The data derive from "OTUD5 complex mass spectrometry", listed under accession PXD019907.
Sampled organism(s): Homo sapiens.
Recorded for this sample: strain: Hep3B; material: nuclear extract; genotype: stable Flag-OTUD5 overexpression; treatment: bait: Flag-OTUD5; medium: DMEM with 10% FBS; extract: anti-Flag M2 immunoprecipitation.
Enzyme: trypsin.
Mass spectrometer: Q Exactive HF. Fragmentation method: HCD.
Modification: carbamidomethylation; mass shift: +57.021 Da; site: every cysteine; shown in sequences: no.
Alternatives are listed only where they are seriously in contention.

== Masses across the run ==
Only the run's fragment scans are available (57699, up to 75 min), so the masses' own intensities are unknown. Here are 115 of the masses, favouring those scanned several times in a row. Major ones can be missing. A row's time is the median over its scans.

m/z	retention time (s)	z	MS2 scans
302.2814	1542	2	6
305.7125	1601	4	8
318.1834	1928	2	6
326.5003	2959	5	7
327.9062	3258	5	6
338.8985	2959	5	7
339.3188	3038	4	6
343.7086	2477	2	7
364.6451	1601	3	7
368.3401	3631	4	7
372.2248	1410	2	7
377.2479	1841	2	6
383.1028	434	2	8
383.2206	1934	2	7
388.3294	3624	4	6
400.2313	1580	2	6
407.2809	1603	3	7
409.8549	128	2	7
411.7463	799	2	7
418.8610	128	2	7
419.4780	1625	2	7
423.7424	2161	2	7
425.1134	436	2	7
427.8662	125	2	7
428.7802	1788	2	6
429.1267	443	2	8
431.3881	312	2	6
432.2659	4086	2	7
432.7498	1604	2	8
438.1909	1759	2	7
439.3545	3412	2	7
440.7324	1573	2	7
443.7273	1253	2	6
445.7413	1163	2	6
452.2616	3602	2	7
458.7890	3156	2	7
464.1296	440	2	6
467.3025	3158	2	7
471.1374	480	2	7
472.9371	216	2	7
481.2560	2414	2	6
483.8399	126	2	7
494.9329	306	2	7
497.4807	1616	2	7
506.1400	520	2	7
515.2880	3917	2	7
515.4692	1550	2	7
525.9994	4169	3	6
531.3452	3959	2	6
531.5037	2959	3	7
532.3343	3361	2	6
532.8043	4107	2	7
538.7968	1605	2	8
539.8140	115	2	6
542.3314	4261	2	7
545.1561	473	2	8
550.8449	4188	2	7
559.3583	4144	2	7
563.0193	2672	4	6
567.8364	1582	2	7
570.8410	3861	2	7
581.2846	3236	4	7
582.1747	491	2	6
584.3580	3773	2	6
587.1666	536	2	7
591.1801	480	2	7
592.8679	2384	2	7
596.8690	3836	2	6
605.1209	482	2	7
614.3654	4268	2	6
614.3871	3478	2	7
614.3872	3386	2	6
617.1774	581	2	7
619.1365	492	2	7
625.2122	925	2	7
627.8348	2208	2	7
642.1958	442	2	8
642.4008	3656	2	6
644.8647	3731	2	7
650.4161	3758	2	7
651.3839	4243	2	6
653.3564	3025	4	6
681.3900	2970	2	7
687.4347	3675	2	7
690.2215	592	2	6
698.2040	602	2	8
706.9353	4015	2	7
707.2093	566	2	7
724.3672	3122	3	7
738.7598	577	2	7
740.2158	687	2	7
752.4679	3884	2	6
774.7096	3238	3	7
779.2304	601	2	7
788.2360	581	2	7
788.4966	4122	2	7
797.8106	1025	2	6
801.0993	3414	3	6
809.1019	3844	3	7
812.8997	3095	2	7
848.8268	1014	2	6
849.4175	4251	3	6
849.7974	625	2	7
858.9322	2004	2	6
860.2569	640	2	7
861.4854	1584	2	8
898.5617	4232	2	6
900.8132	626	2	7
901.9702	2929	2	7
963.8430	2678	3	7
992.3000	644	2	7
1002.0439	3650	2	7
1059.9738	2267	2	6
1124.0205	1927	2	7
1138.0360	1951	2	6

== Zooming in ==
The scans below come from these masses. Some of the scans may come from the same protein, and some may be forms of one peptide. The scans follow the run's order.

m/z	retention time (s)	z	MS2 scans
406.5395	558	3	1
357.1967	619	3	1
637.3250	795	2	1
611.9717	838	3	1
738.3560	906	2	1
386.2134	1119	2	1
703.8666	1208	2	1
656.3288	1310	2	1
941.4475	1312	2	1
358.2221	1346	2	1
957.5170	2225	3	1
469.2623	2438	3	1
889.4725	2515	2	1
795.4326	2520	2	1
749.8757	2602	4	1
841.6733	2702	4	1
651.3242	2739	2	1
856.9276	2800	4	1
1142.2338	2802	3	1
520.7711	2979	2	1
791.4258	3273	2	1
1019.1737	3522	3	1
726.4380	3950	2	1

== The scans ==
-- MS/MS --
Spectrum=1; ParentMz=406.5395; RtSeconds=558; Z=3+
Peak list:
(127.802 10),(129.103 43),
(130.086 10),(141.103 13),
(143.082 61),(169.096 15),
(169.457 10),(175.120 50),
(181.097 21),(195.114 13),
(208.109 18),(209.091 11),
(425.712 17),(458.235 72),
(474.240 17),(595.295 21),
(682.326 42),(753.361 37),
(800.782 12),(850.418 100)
Peptide: AAQPPASHGPER (0.99)
Fragment assignments: {"850.418": "y8", "458.235": "y4", "143.082": "b2", "175.120": "y1", "682.326": "y6", "753.361": "y7", "595.295": "y5", "474.240": "y9^2", "425.712": "y8^2", "169.096": "int(PA)", "195.114": "int(PP)", "141.103": "int(PA-28)"}

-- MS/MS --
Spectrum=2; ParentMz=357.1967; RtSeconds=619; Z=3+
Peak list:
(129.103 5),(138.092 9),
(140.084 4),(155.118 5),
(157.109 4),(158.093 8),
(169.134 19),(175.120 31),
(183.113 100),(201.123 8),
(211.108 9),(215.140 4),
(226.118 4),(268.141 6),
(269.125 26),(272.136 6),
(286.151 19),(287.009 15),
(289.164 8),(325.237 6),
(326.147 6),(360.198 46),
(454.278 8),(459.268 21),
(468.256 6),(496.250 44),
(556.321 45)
Peptide: EVERPVANR (0.99)
Fragment assignments: {"360.198": "y3", "556.321": "y5", "496.250": "b4-18", "175.120": "y1", "459.268": "y4", "286.151": "int(ER)", "211.108": "b2-18", "289.164": "y2", "201.123": "a2", "158.093": "y1-17", "272.136": "y2-17", "268.141": "int(ER-18)", "157.109": "y1-18"}

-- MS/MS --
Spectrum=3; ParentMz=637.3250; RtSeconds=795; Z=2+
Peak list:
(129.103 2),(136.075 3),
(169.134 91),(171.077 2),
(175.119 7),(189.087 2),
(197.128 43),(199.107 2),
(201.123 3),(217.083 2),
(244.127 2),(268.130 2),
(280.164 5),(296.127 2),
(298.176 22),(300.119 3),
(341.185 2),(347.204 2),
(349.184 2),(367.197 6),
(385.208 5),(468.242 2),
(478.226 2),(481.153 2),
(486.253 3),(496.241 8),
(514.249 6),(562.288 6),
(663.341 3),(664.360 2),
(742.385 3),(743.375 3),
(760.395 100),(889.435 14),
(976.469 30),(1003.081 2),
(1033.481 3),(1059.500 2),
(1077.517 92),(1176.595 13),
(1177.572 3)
Peptide: PVTSEPTSQATR (0.99)
Fragment assignments: {"760.395": "y7", "1077.517": "y10", "169.134": "a2", "197.128": "b2", "976.469": "y9", "298.176": "b3", "889.435": "y8", "1176.595": "y11", "496.241": "b5-18", "175.119": "y1", "514.249": "b5", "367.197": "b4-18", "385.208": "b4", "280.164": "b3-18", "201.123": "int(VT)", "663.341": "y6", "743.375": "y7-17", "486.253": "a5", "742.385": "y7-18", "171.077": "int(TS-18)", "1059.500": "y10-18", "217.083": "int(SE)", "199.107": "int(PT)", "347.204": "y3", "189.087": "int(TS)"}

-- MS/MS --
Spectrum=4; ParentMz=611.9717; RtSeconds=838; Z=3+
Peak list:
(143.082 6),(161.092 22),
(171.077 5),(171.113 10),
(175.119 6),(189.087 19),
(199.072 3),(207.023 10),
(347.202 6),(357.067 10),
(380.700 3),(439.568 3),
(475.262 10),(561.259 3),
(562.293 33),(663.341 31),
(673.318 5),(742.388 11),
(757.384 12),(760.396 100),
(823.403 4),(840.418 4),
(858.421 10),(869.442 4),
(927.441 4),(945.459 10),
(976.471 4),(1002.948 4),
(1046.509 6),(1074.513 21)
Compared with scan 3, the neutral mass is about 560.26 Da heavier. Recurring here: scan 3's y1, y3, y6, y7 and y9. Shifted by that mass: that scan's b2 to 757.384 (b7 here), b3 to 858.421 (b8 here), b4 to 945.459 (b9 here), b5 to 1074.513 (b10 here).
Peptide: TSTDRPVTSEPTSQATR (0.99)
Fragment assignments: {"760.396": "y7", "562.293": "y5", "663.341": "y6", "161.092": "a2", "1074.513": "b10", "189.087": "b2", "757.384": "b7", "742.388": "y7-18", "945.459": "b9", "475.262": "y4", "858.421": "b8", "1046.509": "a10", "347.202": "y3", "175.119": "y1", "171.077": "b2-18", "976.471": "y9", "927.441": "b9-18", "840.418": "b8-18", "823.403": "y15^2", "380.700": "y7^2", "561.259": "b5"}

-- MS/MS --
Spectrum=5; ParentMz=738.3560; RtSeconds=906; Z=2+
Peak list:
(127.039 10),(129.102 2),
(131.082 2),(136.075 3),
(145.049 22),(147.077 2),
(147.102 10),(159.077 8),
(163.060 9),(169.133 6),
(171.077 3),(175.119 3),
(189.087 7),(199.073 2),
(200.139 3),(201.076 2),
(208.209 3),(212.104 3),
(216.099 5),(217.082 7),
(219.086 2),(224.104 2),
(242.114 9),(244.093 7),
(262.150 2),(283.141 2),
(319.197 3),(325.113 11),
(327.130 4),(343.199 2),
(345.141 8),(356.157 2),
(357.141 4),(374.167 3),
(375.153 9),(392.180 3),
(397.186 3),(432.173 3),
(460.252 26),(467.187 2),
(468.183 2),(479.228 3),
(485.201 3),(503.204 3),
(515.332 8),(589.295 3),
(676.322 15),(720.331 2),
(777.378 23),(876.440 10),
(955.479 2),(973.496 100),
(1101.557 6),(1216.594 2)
Peptide: ASTDQPVTSEPTSR (0.99)
Fragment assignments: {"973.496": "y9", "460.252": "y4", "777.378": "y7", "676.322": "y6", "876.440": "y8", "242.114": "b3-18", "375.153": "b4", "345.141": "int(TDQ)", "159.077": "b2", "189.087": "int(ST)", "217.082": "int(TD)", "244.093": "int(DQ)", "1101.557": "y10", "216.099": "int(DQ-28)", "327.130": "int(TDQ-18)", "357.141": "b4-18", "175.119": "y1", "503.204": "b5", "589.295": "y5", "171.077": "int(ST-18)", "432.173": "int(STDQ)", "485.201": "b5-18", "1216.594": "y11", "955.479": "y9-18", "131.082": "a2", "262.150": "y2", "199.073": "int(TD-18)"}

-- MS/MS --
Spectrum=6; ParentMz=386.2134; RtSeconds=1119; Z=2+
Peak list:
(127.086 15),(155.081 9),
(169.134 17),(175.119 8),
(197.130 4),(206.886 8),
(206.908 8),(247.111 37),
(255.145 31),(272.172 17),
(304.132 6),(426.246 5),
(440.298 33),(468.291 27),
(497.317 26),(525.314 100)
Peptide: VM(+15.99)VPGPR (0.98)
Fragment assignments: {"525.314": "y5", "247.111": "b2", "255.145": "y2-17", "272.172": "y2", "169.134": "int(VP-28)", "127.086": "int(PG-28)", "155.081": "int(PG)", "175.119": "y1", "426.246": "y4", "197.130": "int(VP)"}

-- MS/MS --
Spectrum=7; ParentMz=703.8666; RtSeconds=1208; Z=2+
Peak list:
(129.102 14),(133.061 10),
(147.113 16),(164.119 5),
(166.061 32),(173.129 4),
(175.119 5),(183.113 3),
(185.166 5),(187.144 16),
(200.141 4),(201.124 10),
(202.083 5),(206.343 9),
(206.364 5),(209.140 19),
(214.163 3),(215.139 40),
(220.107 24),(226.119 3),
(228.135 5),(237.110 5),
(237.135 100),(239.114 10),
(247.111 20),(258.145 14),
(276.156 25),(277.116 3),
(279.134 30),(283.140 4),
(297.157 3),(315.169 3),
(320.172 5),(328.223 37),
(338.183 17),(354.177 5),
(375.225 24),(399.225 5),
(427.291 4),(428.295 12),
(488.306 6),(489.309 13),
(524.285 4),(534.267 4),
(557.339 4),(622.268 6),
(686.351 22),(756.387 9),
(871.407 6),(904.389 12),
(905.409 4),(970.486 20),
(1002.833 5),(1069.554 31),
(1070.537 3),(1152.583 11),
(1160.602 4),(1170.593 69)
Peptide: VHTVVDRPQQPM (0.99)
Fragment assignments: {"237.135": "b2", "1170.593": "y10", "1069.554": "y9", "970.486": "y8", "247.111": "y2", "209.140": "a2", "338.183": "b3", "1152.583": "y10-18", "756.387": "y6", "871.407": "y7", "354.177": "int(PQQ)", "320.172": "b3-18", "1160.602": "b10"}

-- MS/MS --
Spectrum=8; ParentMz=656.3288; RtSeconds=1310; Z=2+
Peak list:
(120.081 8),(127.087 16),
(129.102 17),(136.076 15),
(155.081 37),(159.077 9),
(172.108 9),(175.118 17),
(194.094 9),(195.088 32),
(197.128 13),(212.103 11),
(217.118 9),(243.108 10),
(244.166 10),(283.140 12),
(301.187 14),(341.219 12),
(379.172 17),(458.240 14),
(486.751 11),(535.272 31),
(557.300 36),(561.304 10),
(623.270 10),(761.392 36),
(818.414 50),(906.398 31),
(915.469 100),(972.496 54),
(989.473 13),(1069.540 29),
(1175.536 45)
Peptide: GAGGPGPGGFGAQGPK (0.99)
Fragment assignments: {"915.469": "y10", "972.496": "y11", "818.414": "y9", "155.081": "int(GP)", "761.392": "y8", "557.300": "y6", "535.272": "y12^2", "1069.540": "y12", "129.102": "y1-18", "379.172": "b6-18", "127.087": "int(GP-28)", "458.240": "y10^2", "301.187": "y3", "283.140": "int(QGP)", "486.751": "y11^2", "212.103": "int(GGP)", "244.166": "y2", "243.108": "b4", "120.081": "imm F"}

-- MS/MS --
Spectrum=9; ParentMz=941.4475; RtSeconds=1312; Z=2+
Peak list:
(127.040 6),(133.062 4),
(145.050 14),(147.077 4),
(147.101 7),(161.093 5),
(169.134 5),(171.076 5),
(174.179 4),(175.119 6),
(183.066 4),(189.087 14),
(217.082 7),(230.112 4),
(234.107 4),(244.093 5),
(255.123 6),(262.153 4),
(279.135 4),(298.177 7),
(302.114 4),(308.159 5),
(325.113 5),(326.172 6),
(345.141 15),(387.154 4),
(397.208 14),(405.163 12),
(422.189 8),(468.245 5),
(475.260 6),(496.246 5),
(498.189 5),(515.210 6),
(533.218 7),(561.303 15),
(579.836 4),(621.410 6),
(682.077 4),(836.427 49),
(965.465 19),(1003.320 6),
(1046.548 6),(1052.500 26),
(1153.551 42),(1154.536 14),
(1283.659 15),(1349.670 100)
Peptide: TSTDQPVTSEPTYQATR (0.99)
Fragment assignments: {"1349.670": "y12", "836.427": "y7", "1153.551": "y10", "1052.500": "y9", "965.465": "y8", "345.141": "int(TDQ)", "189.087": "b2", "405.163": "b4", "217.082": "int(TD)", "533.218": "b5", "298.177": "int(PVT)", "175.119": "y1", "515.210": "b5-18", "475.260": "y4", "161.093": "a2", "171.076": "b2-18", "244.093": "int(DQ)", "387.154": "b4-18"}

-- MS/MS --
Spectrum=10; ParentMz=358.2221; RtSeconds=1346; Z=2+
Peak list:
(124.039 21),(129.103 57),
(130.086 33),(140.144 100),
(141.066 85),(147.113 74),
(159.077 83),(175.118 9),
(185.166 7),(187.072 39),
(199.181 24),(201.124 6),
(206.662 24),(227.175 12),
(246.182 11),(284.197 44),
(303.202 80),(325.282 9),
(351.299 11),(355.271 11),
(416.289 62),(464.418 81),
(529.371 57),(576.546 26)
Peptide: GEIIGVK (0.98)
Fragment assignments: {"159.077": "a2", "303.202": "y3", "147.113": "y1", "416.289": "y4", "129.103": "y1-18", "529.371": "y5", "284.197": "int(IIG)", "187.072": "b2", "130.086": "y1-17", "199.181": "int(II-28)", "227.175": "int(II)", "246.182": "y2"}

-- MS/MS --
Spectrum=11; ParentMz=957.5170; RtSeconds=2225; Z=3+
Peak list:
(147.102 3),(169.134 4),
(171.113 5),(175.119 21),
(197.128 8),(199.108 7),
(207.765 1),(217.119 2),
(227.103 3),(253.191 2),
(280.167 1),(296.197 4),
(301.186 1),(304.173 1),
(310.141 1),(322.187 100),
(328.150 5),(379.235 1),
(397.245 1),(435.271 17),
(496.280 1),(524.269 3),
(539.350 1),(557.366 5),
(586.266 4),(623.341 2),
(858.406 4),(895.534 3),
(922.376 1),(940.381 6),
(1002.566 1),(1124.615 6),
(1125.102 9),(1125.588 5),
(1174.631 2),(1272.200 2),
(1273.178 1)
Peptide: TPEPVVPTAPELRPSTSTDRPVTPKPT (0.60); another sequence or form (0.40)
Fragment assignments: {"199.108": "b2", "1124.615": "y21^2", "328.150": "b3", "171.113": "a2", "524.269": "b5", "895.534": "y8", "623.341": "b6", "1272.200": "y24^2", "217.119": "y2", "310.141": "b3-18", "496.280": "a5"}

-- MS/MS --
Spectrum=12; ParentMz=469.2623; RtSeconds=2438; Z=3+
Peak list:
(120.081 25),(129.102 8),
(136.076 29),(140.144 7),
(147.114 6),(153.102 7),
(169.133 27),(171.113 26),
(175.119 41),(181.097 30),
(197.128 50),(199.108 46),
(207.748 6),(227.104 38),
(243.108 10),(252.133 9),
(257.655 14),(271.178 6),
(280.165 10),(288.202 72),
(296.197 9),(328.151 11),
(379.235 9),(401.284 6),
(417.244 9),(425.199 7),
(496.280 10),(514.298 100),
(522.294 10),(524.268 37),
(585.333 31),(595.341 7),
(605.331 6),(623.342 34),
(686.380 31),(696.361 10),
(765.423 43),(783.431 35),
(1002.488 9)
Peptide: TPEPVVPTAPELR (0.99)
Fragment assignments: {"514.298": "y4", "288.202": "y2", "197.128": "int(PV)", "199.108": "b2", "765.423": "y7-18", "175.119": "y1", "227.104": "int(PE)", "524.268": "b5", "783.431": "y7", "623.342": "b6", "686.380": "y6", "585.333": "y5", "181.097": "b2-18", "169.133": "int(PV-28)", "171.113": "a2", "257.655": "y4^2", "328.151": "b3", "496.280": "y4-18", "522.294": "int(PEPVV)", "417.244": "y3", "296.197": "int(PVV)", "425.199": "b4", "595.341": "y11-18^2", "605.331": "b6-18", "271.178": "y2-17"}

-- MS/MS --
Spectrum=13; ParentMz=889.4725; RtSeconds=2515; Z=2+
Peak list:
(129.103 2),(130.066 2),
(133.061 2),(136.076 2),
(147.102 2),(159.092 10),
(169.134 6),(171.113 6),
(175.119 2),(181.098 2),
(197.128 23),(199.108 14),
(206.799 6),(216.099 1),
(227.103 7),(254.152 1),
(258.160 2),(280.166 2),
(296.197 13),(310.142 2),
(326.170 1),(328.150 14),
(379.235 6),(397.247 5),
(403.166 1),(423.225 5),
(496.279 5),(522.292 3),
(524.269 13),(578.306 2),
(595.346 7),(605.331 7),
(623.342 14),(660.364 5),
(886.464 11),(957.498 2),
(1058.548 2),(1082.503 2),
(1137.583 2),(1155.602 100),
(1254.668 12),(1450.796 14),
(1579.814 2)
Relative to scan 12, this peptide measures about 372.17 Da heavier. Shared peaks include that scan's b2, b3, b5 and b6. Moved by the same mass: scan 12's y2 to 660.364 (y6 here), y4 to 886.464 (y8 here), y5 to 957.498 (y9 here), y6 to 1058.548 (y10 here), y7 to 1155.602 (y11 here).
Peptide: TPEPVVPTAPELRPSTS (0.99)
Fragment assignments: {"1155.602": "y11", "197.128": "int(PV)", "199.108": "b2", "623.342": "b6", "1450.796": "y14", "328.150": "b3", "296.197": "int(PVV)", "524.269": "b5", "1254.668": "y12", "886.464": "y8", "605.331": "b6-18", "595.346": "a6", "227.103": "int(PE)", "171.113": "a2", "169.134": "int(PV-28)", "660.364": "y6", "423.225": "int(PEPV)", "496.279": "a5", "397.247": "int(VVPT)", "522.292": "int(PEPVV)", "310.142": "b3-18", "1137.583": "y11-18", "957.498": "y9", "181.098": "b2-18", "1058.548": "y10", "1579.814": "y15", "578.306": "y11^2", "326.170": "int(EPV)"}

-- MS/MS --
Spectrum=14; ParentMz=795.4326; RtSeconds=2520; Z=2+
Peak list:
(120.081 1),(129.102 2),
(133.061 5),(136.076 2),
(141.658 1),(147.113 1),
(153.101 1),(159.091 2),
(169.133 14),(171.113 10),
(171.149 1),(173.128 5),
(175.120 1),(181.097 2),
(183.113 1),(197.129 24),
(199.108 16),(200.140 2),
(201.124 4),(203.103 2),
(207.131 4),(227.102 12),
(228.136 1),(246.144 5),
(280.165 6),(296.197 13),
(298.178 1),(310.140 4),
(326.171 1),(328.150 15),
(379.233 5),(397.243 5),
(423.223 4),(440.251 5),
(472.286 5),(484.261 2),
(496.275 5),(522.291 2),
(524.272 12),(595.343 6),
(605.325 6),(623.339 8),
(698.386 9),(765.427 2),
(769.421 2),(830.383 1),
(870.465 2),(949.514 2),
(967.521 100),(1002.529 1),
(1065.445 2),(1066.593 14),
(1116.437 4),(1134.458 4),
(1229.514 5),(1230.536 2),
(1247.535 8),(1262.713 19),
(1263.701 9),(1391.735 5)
Compared with scan 12, this peptide measures about 184.09 Da heavier. The peaks in common include scan 12's b2, b3, b5 and b6. Moved by the same mass: scan 12's y2 to 472.286 (y4 here), y4 to 698.386 (y6 here), y5 to 769.421 (y7 here), y6 to 870.465 (y8 here), y7 to 967.521 (y9 here).
Peptide: TPEPVVPTAPELRPS (0.99)
Fragment assignments: {"967.521": "y9", "197.129": "int(PV)", "1262.713": "y12", "199.108": "b2", "328.150": "b3", "1066.593": "y10", "169.133": "int(PV-28)", "296.197": "int(PVV)", "227.102": "int(PE)", "524.272": "b5", "171.113": "a2", "698.386": "y6", "623.339": "b6", "280.165": "int(VPT-18)", "595.343": "a6", "605.325": "b6-18", "472.286": "y4", "397.243": "int(VVPT)", "1391.735": "y13", "496.275": "a5", "310.140": "b3-18", "423.223": "int(PEPV)", "870.465": "y8", "181.097": "b2-18", "949.514": "y9-18", "769.421": "y7", "522.291": "int(PEPVV)", "484.261": "y9^2", "203.103": "y2", "298.178": "int(VPT)", "326.171": "int(EPV)"}

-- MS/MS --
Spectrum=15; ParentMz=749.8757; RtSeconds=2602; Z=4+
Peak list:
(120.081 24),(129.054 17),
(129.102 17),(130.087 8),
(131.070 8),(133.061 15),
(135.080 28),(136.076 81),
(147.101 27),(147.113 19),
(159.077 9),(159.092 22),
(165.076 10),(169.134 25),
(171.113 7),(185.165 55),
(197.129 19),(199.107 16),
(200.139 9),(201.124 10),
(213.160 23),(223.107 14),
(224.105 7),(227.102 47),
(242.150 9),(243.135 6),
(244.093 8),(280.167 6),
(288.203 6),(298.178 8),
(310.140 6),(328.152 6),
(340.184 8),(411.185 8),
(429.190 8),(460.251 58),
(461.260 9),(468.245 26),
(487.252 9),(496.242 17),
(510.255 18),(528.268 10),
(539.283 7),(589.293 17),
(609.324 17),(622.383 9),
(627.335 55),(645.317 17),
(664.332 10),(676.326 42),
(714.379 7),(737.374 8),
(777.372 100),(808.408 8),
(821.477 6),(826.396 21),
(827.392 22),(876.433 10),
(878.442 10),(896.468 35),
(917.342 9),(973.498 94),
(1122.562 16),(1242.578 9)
Relative to scan 5, this peptide measures about 1520.78 Da heavier. Shared peaks include scan 5's y4, y5, y6, y7, y8 and y9.
Peptide: TPETVVPTAPELQASASTDQPVTSEPTSR (0.90)
Fragment assignments: {"777.372": "y7", "973.498": "y9", "460.251": "y4", "627.335": "b6", "227.102": "int(PE)", "676.326": "y6", "896.468": "b9", "468.245": "int(PELQ)", "169.134": "int(VP-28)", "197.129": "int(VP)", "510.255": "b5-18", "496.242": "int(PTAPE)", "609.324": "b6-18", "589.293": "y5", "1122.562": "b11", "199.107": "b2", "528.268": "b5", "201.124": "int(TV)", "876.433": "y8", "487.252": "y9^2", "242.150": "int(LQ)", "159.077": "int(AS)", "298.178": "int(VPT)", "340.184": "int(PEL)", "429.190": "b4", "244.093": "int(DQ)", "411.185": "b4-18", "539.283": "int(PELQA)", "171.113": "a2", "310.140": "b3-18", "243.135": "int(EL)", "328.152": "b3", "280.167": "int(VPT-18)"}

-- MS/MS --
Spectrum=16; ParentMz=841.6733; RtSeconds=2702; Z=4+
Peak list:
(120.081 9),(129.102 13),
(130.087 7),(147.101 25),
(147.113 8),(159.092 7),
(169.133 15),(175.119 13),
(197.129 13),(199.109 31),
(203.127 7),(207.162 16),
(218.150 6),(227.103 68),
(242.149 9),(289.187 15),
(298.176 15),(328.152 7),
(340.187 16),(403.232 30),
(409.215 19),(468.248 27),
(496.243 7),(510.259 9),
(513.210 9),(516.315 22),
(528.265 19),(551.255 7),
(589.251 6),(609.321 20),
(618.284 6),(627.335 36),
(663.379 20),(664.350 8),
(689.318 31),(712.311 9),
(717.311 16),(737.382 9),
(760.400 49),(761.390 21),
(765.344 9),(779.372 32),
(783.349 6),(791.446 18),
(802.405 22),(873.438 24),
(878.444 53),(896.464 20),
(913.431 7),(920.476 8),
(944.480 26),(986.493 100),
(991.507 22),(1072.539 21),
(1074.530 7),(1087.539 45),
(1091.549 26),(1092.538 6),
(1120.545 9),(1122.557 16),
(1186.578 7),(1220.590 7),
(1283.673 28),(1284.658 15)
Peptide: TPETVVPTAPELQPSTSTDQPVTPEPTSQATR isolated at M+1 (0.90)
Fragment assignments: {"986.493": "y9", "760.400": "y7", "1087.539": "y10", "627.335": "b6", "199.109": "b2", "1283.673": "y12", "468.248": "int(PELQ)", "609.321": "b6-18", "896.464": "b9", "528.265": "b5", "340.187": "int(PEL)", "1122.557": "b11", "298.176": "int(VPT)", "175.119": "y1", "510.259": "b5-18", "496.243": "int(PTAPE)", "328.152": "b3", "589.251": "int(PSTSTD)"}

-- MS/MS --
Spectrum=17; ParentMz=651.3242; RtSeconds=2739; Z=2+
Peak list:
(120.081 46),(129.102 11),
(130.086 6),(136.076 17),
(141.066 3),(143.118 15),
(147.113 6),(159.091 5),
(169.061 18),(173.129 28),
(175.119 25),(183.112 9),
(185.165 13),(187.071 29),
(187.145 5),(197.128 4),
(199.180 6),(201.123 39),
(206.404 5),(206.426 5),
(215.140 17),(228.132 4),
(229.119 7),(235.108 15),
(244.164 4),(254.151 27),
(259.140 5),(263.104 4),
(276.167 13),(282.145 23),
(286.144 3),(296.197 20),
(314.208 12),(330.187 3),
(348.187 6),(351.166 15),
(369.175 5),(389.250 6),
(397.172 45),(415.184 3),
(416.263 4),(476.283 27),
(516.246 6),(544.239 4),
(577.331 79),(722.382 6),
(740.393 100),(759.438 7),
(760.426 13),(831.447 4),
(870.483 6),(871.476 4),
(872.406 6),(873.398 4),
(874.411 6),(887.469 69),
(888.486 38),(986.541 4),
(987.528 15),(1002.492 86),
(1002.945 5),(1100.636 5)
Peptide: EGIDFYTSITR (0.99)
Fragment assignments: {"740.393": "y6", "1002.492": "y8", "577.331": "y5", "887.469": "y7", "120.081": "imm F", "397.172": "b4-18", "201.123": "int(SI)", "187.071": "b2", "173.129": "int(SI-28)", "476.283": "y4", "175.119": "y1", "282.145": "b3-18", "169.061": "b2-18", "215.140": "int(IT)", "136.076": "imm Y", "235.108": "int(DF-28)", "276.167": "y2", "183.112": "int(SI-18)", "229.119": "int(ID)", "389.250": "y3", "722.382": "y6-18", "259.140": "y2-17", "187.145": "int(IT-28)", "263.104": "int(DF)", "544.239": "b5-18", "197.128": "int(IT-18)", "415.184": "b4"}

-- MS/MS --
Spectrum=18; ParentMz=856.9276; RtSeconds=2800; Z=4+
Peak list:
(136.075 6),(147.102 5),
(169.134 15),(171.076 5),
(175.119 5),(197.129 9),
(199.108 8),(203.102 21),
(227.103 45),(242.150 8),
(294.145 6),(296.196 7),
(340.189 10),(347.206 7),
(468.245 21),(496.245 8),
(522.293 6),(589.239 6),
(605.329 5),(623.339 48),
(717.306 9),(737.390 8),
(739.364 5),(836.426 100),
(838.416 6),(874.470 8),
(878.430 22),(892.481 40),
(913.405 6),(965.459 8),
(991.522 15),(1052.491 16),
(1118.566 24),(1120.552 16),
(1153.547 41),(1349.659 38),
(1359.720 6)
Compared with scan 9, this peptide measures about 1542.80 Da heavier. The peaks in common include scan 9's y1, y7, y8, y9, y10 and y12.
Peptide: TPEPVVPTAPELQPSTSTDQPVTSEPTYQATR (0.90)
Fragment assignments: {"836.426": "y7", "623.339": "b6", "227.103": "int(PE)", "1153.547": "y10", "892.481": "b9", "1349.659": "y12", "1118.566": "b11", "468.245": "int(PELQ)", "1052.491": "y9", "169.134": "int(PV-28)", "340.189": "int(PEL)", "197.129": "int(PV)", "874.470": "b9-18", "199.108": "b2", "242.150": "int(LQ)", "965.459": "y8", "296.196": "int(PVV)", "347.206": "y3", "522.293": "int(PEPVV)", "1359.720": "b13", "838.416": "y15-18^2", "136.075": "imm Y", "605.329": "b6-18", "175.119": "y1", "739.364": "y6"}

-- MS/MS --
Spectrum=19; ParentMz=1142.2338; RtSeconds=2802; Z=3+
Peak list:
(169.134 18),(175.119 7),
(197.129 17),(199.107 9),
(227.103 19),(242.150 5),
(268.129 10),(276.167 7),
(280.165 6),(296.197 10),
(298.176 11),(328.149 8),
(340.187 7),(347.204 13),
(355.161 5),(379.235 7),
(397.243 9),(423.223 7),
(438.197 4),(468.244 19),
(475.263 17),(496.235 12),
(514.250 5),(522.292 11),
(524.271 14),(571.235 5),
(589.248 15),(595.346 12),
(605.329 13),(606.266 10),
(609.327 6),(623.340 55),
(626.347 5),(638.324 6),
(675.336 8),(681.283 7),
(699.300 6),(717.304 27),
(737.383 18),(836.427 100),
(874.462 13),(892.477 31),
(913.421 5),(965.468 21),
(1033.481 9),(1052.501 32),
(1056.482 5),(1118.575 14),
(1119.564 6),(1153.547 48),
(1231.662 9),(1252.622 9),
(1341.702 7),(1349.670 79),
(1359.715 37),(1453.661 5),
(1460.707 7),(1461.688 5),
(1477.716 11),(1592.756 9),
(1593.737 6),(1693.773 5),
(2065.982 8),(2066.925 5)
The same neutral mass as scan 18, in a different charge state and at about the same time. Shared peaks include scan 18's b13, y1, y3, y7, y8, y9, y10 and y12.
Peptide: TPEPVVPTAPELQPSTSTDQPVTSEPTYQATR (0.99)
Fragment assignments: {"836.427": "y7", "1349.670": "y12", "623.340": "b6", "1153.547": "y10", "1359.715": "b13", "1052.501": "y9", "892.477": "b9", "965.468": "y8", "227.103": "int(PE)", "468.244": "int(PELQ)", "169.134": "int(PV-28)", "197.129": "int(PV)", "475.263": "y4", "589.248": "int(PSTSTD)", "1118.575": "b11", "524.271": "b5", "605.329": "b6-18", "874.462": "b9-18", "347.204": "y3", "595.346": "a6", "522.292": "int(PEPVV)", "1477.716": "y13", "298.176": "int(VPT)", "296.197": "int(PVV)", "1592.756": "y14", "199.107": "b2", "1231.662": "b12", "1033.481": "y19^2", "1252.622": "y11", "397.243": "int(VVPT)", "328.149": "b3", "2065.982": "y19", "675.336": "y12^2", "175.119": "y1", "1341.702": "b13-18", "1460.707": "y13-17", "423.223": "int(PEPV)", "276.167": "y2", "340.187": "int(PEL)", "609.327": "int(PTAPEL)", "280.165": "int(VPT-18)", "638.324": "y5", "242.150": "int(LQ)", "514.250": "int(PVTSE)"}

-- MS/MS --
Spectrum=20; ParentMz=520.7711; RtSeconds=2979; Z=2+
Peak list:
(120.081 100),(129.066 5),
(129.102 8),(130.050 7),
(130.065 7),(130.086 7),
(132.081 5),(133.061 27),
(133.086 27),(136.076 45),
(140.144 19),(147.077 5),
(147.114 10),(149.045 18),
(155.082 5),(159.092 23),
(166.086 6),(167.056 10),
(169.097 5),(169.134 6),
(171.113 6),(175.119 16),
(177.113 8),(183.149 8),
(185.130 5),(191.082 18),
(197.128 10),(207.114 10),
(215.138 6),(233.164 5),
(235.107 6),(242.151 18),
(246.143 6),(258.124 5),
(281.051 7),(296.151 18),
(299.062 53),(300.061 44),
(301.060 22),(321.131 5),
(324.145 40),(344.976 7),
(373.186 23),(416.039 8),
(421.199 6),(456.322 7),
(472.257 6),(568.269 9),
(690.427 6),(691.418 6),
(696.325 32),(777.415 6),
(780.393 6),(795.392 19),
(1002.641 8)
Peptide: HWPFQVIN (0.98)
Fragment assignments: {"120.081": "imm F", "324.145": "b2", "696.325": "b5", "133.061": "y1", "373.186": "int(PFQ)", "159.092": "imm W", "795.392": "b6", "296.151": "a2", "568.269": "b4", "472.257": "int(PFQV)", "246.143": "y2", "421.199": "b3"}

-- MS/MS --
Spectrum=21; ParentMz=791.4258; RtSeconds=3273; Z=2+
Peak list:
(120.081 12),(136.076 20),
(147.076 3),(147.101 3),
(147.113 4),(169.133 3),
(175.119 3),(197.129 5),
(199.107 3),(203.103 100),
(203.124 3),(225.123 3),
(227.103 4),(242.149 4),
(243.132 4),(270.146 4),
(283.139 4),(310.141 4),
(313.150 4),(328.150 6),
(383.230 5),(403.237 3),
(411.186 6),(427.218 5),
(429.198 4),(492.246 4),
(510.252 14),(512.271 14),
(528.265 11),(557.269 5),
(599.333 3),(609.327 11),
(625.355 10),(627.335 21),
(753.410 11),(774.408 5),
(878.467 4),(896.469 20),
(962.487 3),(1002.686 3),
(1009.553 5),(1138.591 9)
Peptide: TPETVVPTALELQPS (0.99)
Fragment assignments: {"203.103": "y2", "627.335": "b6", "896.469": "b9", "510.252": "b5-18", "512.271": "int(PTALE)", "528.265": "b5", "609.327": "b6-18", "625.355": "int(PTALEL)", "1138.591": "b11", "411.186": "b4-18", "328.150": "b3", "197.129": "int(VP)", "383.230": "int(PTAL)", "1009.553": "b10", "427.218": "y4-17", "310.141": "b3-18", "313.150": "y3-18", "270.146": "int(PTA)", "227.103": "int(PE)", "243.132": "int(LE)", "429.198": "b4", "242.149": "int(LQ)", "878.467": "b9-18", "199.107": "b2", "225.123": "int(LE-18)", "169.133": "int(VP-28)"}

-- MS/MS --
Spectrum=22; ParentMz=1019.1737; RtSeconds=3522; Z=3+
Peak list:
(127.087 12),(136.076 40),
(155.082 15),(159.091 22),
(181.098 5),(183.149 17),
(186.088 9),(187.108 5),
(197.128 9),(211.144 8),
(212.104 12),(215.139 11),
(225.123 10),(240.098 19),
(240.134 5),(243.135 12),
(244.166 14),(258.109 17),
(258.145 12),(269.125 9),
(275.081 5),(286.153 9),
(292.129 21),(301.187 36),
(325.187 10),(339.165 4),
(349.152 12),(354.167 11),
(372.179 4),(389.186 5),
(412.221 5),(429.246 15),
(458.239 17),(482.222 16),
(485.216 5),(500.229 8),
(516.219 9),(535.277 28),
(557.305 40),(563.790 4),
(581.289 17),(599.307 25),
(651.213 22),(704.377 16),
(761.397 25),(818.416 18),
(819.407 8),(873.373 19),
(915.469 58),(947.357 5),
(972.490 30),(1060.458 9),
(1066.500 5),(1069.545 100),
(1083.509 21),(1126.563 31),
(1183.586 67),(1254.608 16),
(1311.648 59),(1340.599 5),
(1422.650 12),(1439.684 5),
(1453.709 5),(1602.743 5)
Relative to scan 8, the neutral mass is about 1743.86 Da heavier. The peaks in common include scan 8's y6, y8, y9, y10, y10^2, y11, y12 and y12^2.
Peptide: ELEQVCNPIISGLYQGAGGPGPGGFGAQGPK (0.99)
Fragment assignments: {"1069.545": "y12", "1183.586": "y14", "1311.648": "y16", "915.469": "y10", "136.076": "imm Y", "557.305": "y6", "301.187": "y3", "1126.563": "y13", "972.490": "y11", "535.277": "y12^2", "599.307": "b5", "761.397": "y8", "292.129": "int(YQ)", "1083.509": "b9", "240.098": "int(EQ-18)", "873.373": "b7", "818.416": "y9", "258.109": "int(EQ)", "458.239": "y10^2", "581.289": "b5-18", "183.149": "int(PI-28)", "704.377": "y7", "482.222": "b4-18", "1254.608": "y15", "155.082": "int(GP)", "429.246": "y4", "244.166": "y2", "243.135": "b2", "127.087": "int(GP-28)", "212.104": "int(NP)", "258.145": "int(ISG)", "349.152": "int(YQG)", "215.139": "a2", "354.167": "b3-18", "325.187": "int(NPI)", "225.123": "b2-18", "269.125": "int(GGPG)", "186.088": "int(QG)", "500.229": "b4", "211.144": "int(PI)", "412.221": "y4-17", "485.216": "int(CNPI)", "275.081": "int(CN)", "1066.500": "b9-17", "240.134": "int(ISG-18)", "563.790": "y13^2", "372.179": "b3"}

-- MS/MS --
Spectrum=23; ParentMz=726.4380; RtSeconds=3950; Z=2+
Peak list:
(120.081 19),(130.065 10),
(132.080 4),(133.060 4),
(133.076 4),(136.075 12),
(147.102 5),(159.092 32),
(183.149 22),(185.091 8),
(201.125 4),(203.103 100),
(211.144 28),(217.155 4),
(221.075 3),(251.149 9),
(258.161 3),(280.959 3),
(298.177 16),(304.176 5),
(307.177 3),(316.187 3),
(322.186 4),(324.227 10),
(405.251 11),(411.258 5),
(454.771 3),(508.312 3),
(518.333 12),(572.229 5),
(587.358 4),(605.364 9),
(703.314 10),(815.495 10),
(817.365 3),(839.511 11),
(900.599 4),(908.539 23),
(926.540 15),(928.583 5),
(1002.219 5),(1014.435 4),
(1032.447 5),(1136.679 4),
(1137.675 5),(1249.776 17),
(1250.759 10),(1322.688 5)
Peptide: HLAPPPLLSPLLPS (0.90)
Fragment assignments: {"203.103": "y2", "211.144": "int(PL)", "908.539": "b9-18", "183.149": "int(PL-28)", "1249.776": "b12", "298.177": "y3-18", "926.540": "b9", "518.333": "int(PPPLL)", "405.251": "int(PPPL)", "839.511": "b8", "324.227": "int(PLL)", "605.364": "int(PPPLLS)", "251.149": "b2", "185.091": "y2-18", "411.258": "y4-18", "1137.675": "b11 isotope", "304.176": "b3-18", "322.186": "b3", "1136.679": "b11", "316.187": "y3", "454.771": "b9-18^2", "508.312": "y5-18"}

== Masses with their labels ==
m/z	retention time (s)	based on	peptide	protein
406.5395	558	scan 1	AAQPPASHGPER	BAG3
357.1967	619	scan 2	EVERPVANR	MDC1
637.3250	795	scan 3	PVTSEPTSQATR	MDC1
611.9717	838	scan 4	TSTDRPVTSEPTSQATR	MDC1
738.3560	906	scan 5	ASTDQPVTSEPTSR	MDC1
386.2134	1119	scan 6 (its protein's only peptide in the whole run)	VM(+15.99)VPGPR	EPPK1 (rests on one peptide)
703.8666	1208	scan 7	VHTVVDRPQQPM	BAG3
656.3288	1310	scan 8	GAGGPGPGGFGAQGPK	HSPA1A
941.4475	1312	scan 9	TSTDQPVTSEPTYQATR	MDC1
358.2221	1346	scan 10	GEIIGVK	PPA1
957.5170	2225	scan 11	TPEPVVPTAPELRPSTSTDRPVTPKPT (uncertain)	MDC1, if the peptide is right
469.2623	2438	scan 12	TPEPVVPTAPELR	MDC1
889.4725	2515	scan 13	TPEPVVPTAPELRPSTS	MDC1
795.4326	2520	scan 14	TPEPVVPTAPELRPS	MDC1
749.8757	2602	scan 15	TPETVVPTAPELQASASTDQPVTSEPTSR	MDC1
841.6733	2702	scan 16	TPETVVPTAPELQPSTSTDQPVTPEPTSQATR isolated at M+1	MDC1
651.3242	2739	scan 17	EGIDFYTSITR	HSPA1A (or a close relative)
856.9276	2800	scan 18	TPEPVVPTAPELQPSTSTDQPVTSEPTYQATR	MDC1
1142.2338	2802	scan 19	TPEPVVPTAPELQPSTSTDQPVTSEPTYQATR	MDC1
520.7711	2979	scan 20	HWPFQVIN	HSPA1A
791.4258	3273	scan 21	TPETVVPTALELQPS	MDC1
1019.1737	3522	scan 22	ELEQVCNPIISGLYQGAGGPGPGGFGAQGPK	HSPA1A
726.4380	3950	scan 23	HLAPPPLLSPLLPS	MDC1

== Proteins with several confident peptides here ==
- Scans 1 and 7: 2 peptides of BAG family molecular chaperone regulator 3 (BAG3, O95817). These scans cover residues 159-170 and 295-306 of its 575 residues.
- Scans 2, 3, 4, 5, 9, 12, 13, 14, 15, 16, 18, 19, 21 and 23: 13 peptides of Mediator of DNA damage checkpoint protein 1 (MDC1, Q14676). These scans cover residues 918-926, 1060-1073, 1198-1229, 1239-1270, 1280-1296, 1444-1475 and 1485-1513 of its 2089 residues. Scan 11 may belong here too.
- Scans 8, 17, 20 and 22: 4 peptides of Heat shock 70 kDa protein 1A (HSPA1A, P0DMV8). These scans cover residues 89-96, 289-299 and 598-628 of its 641 residues. 1 of the peptides could also come from a close relative.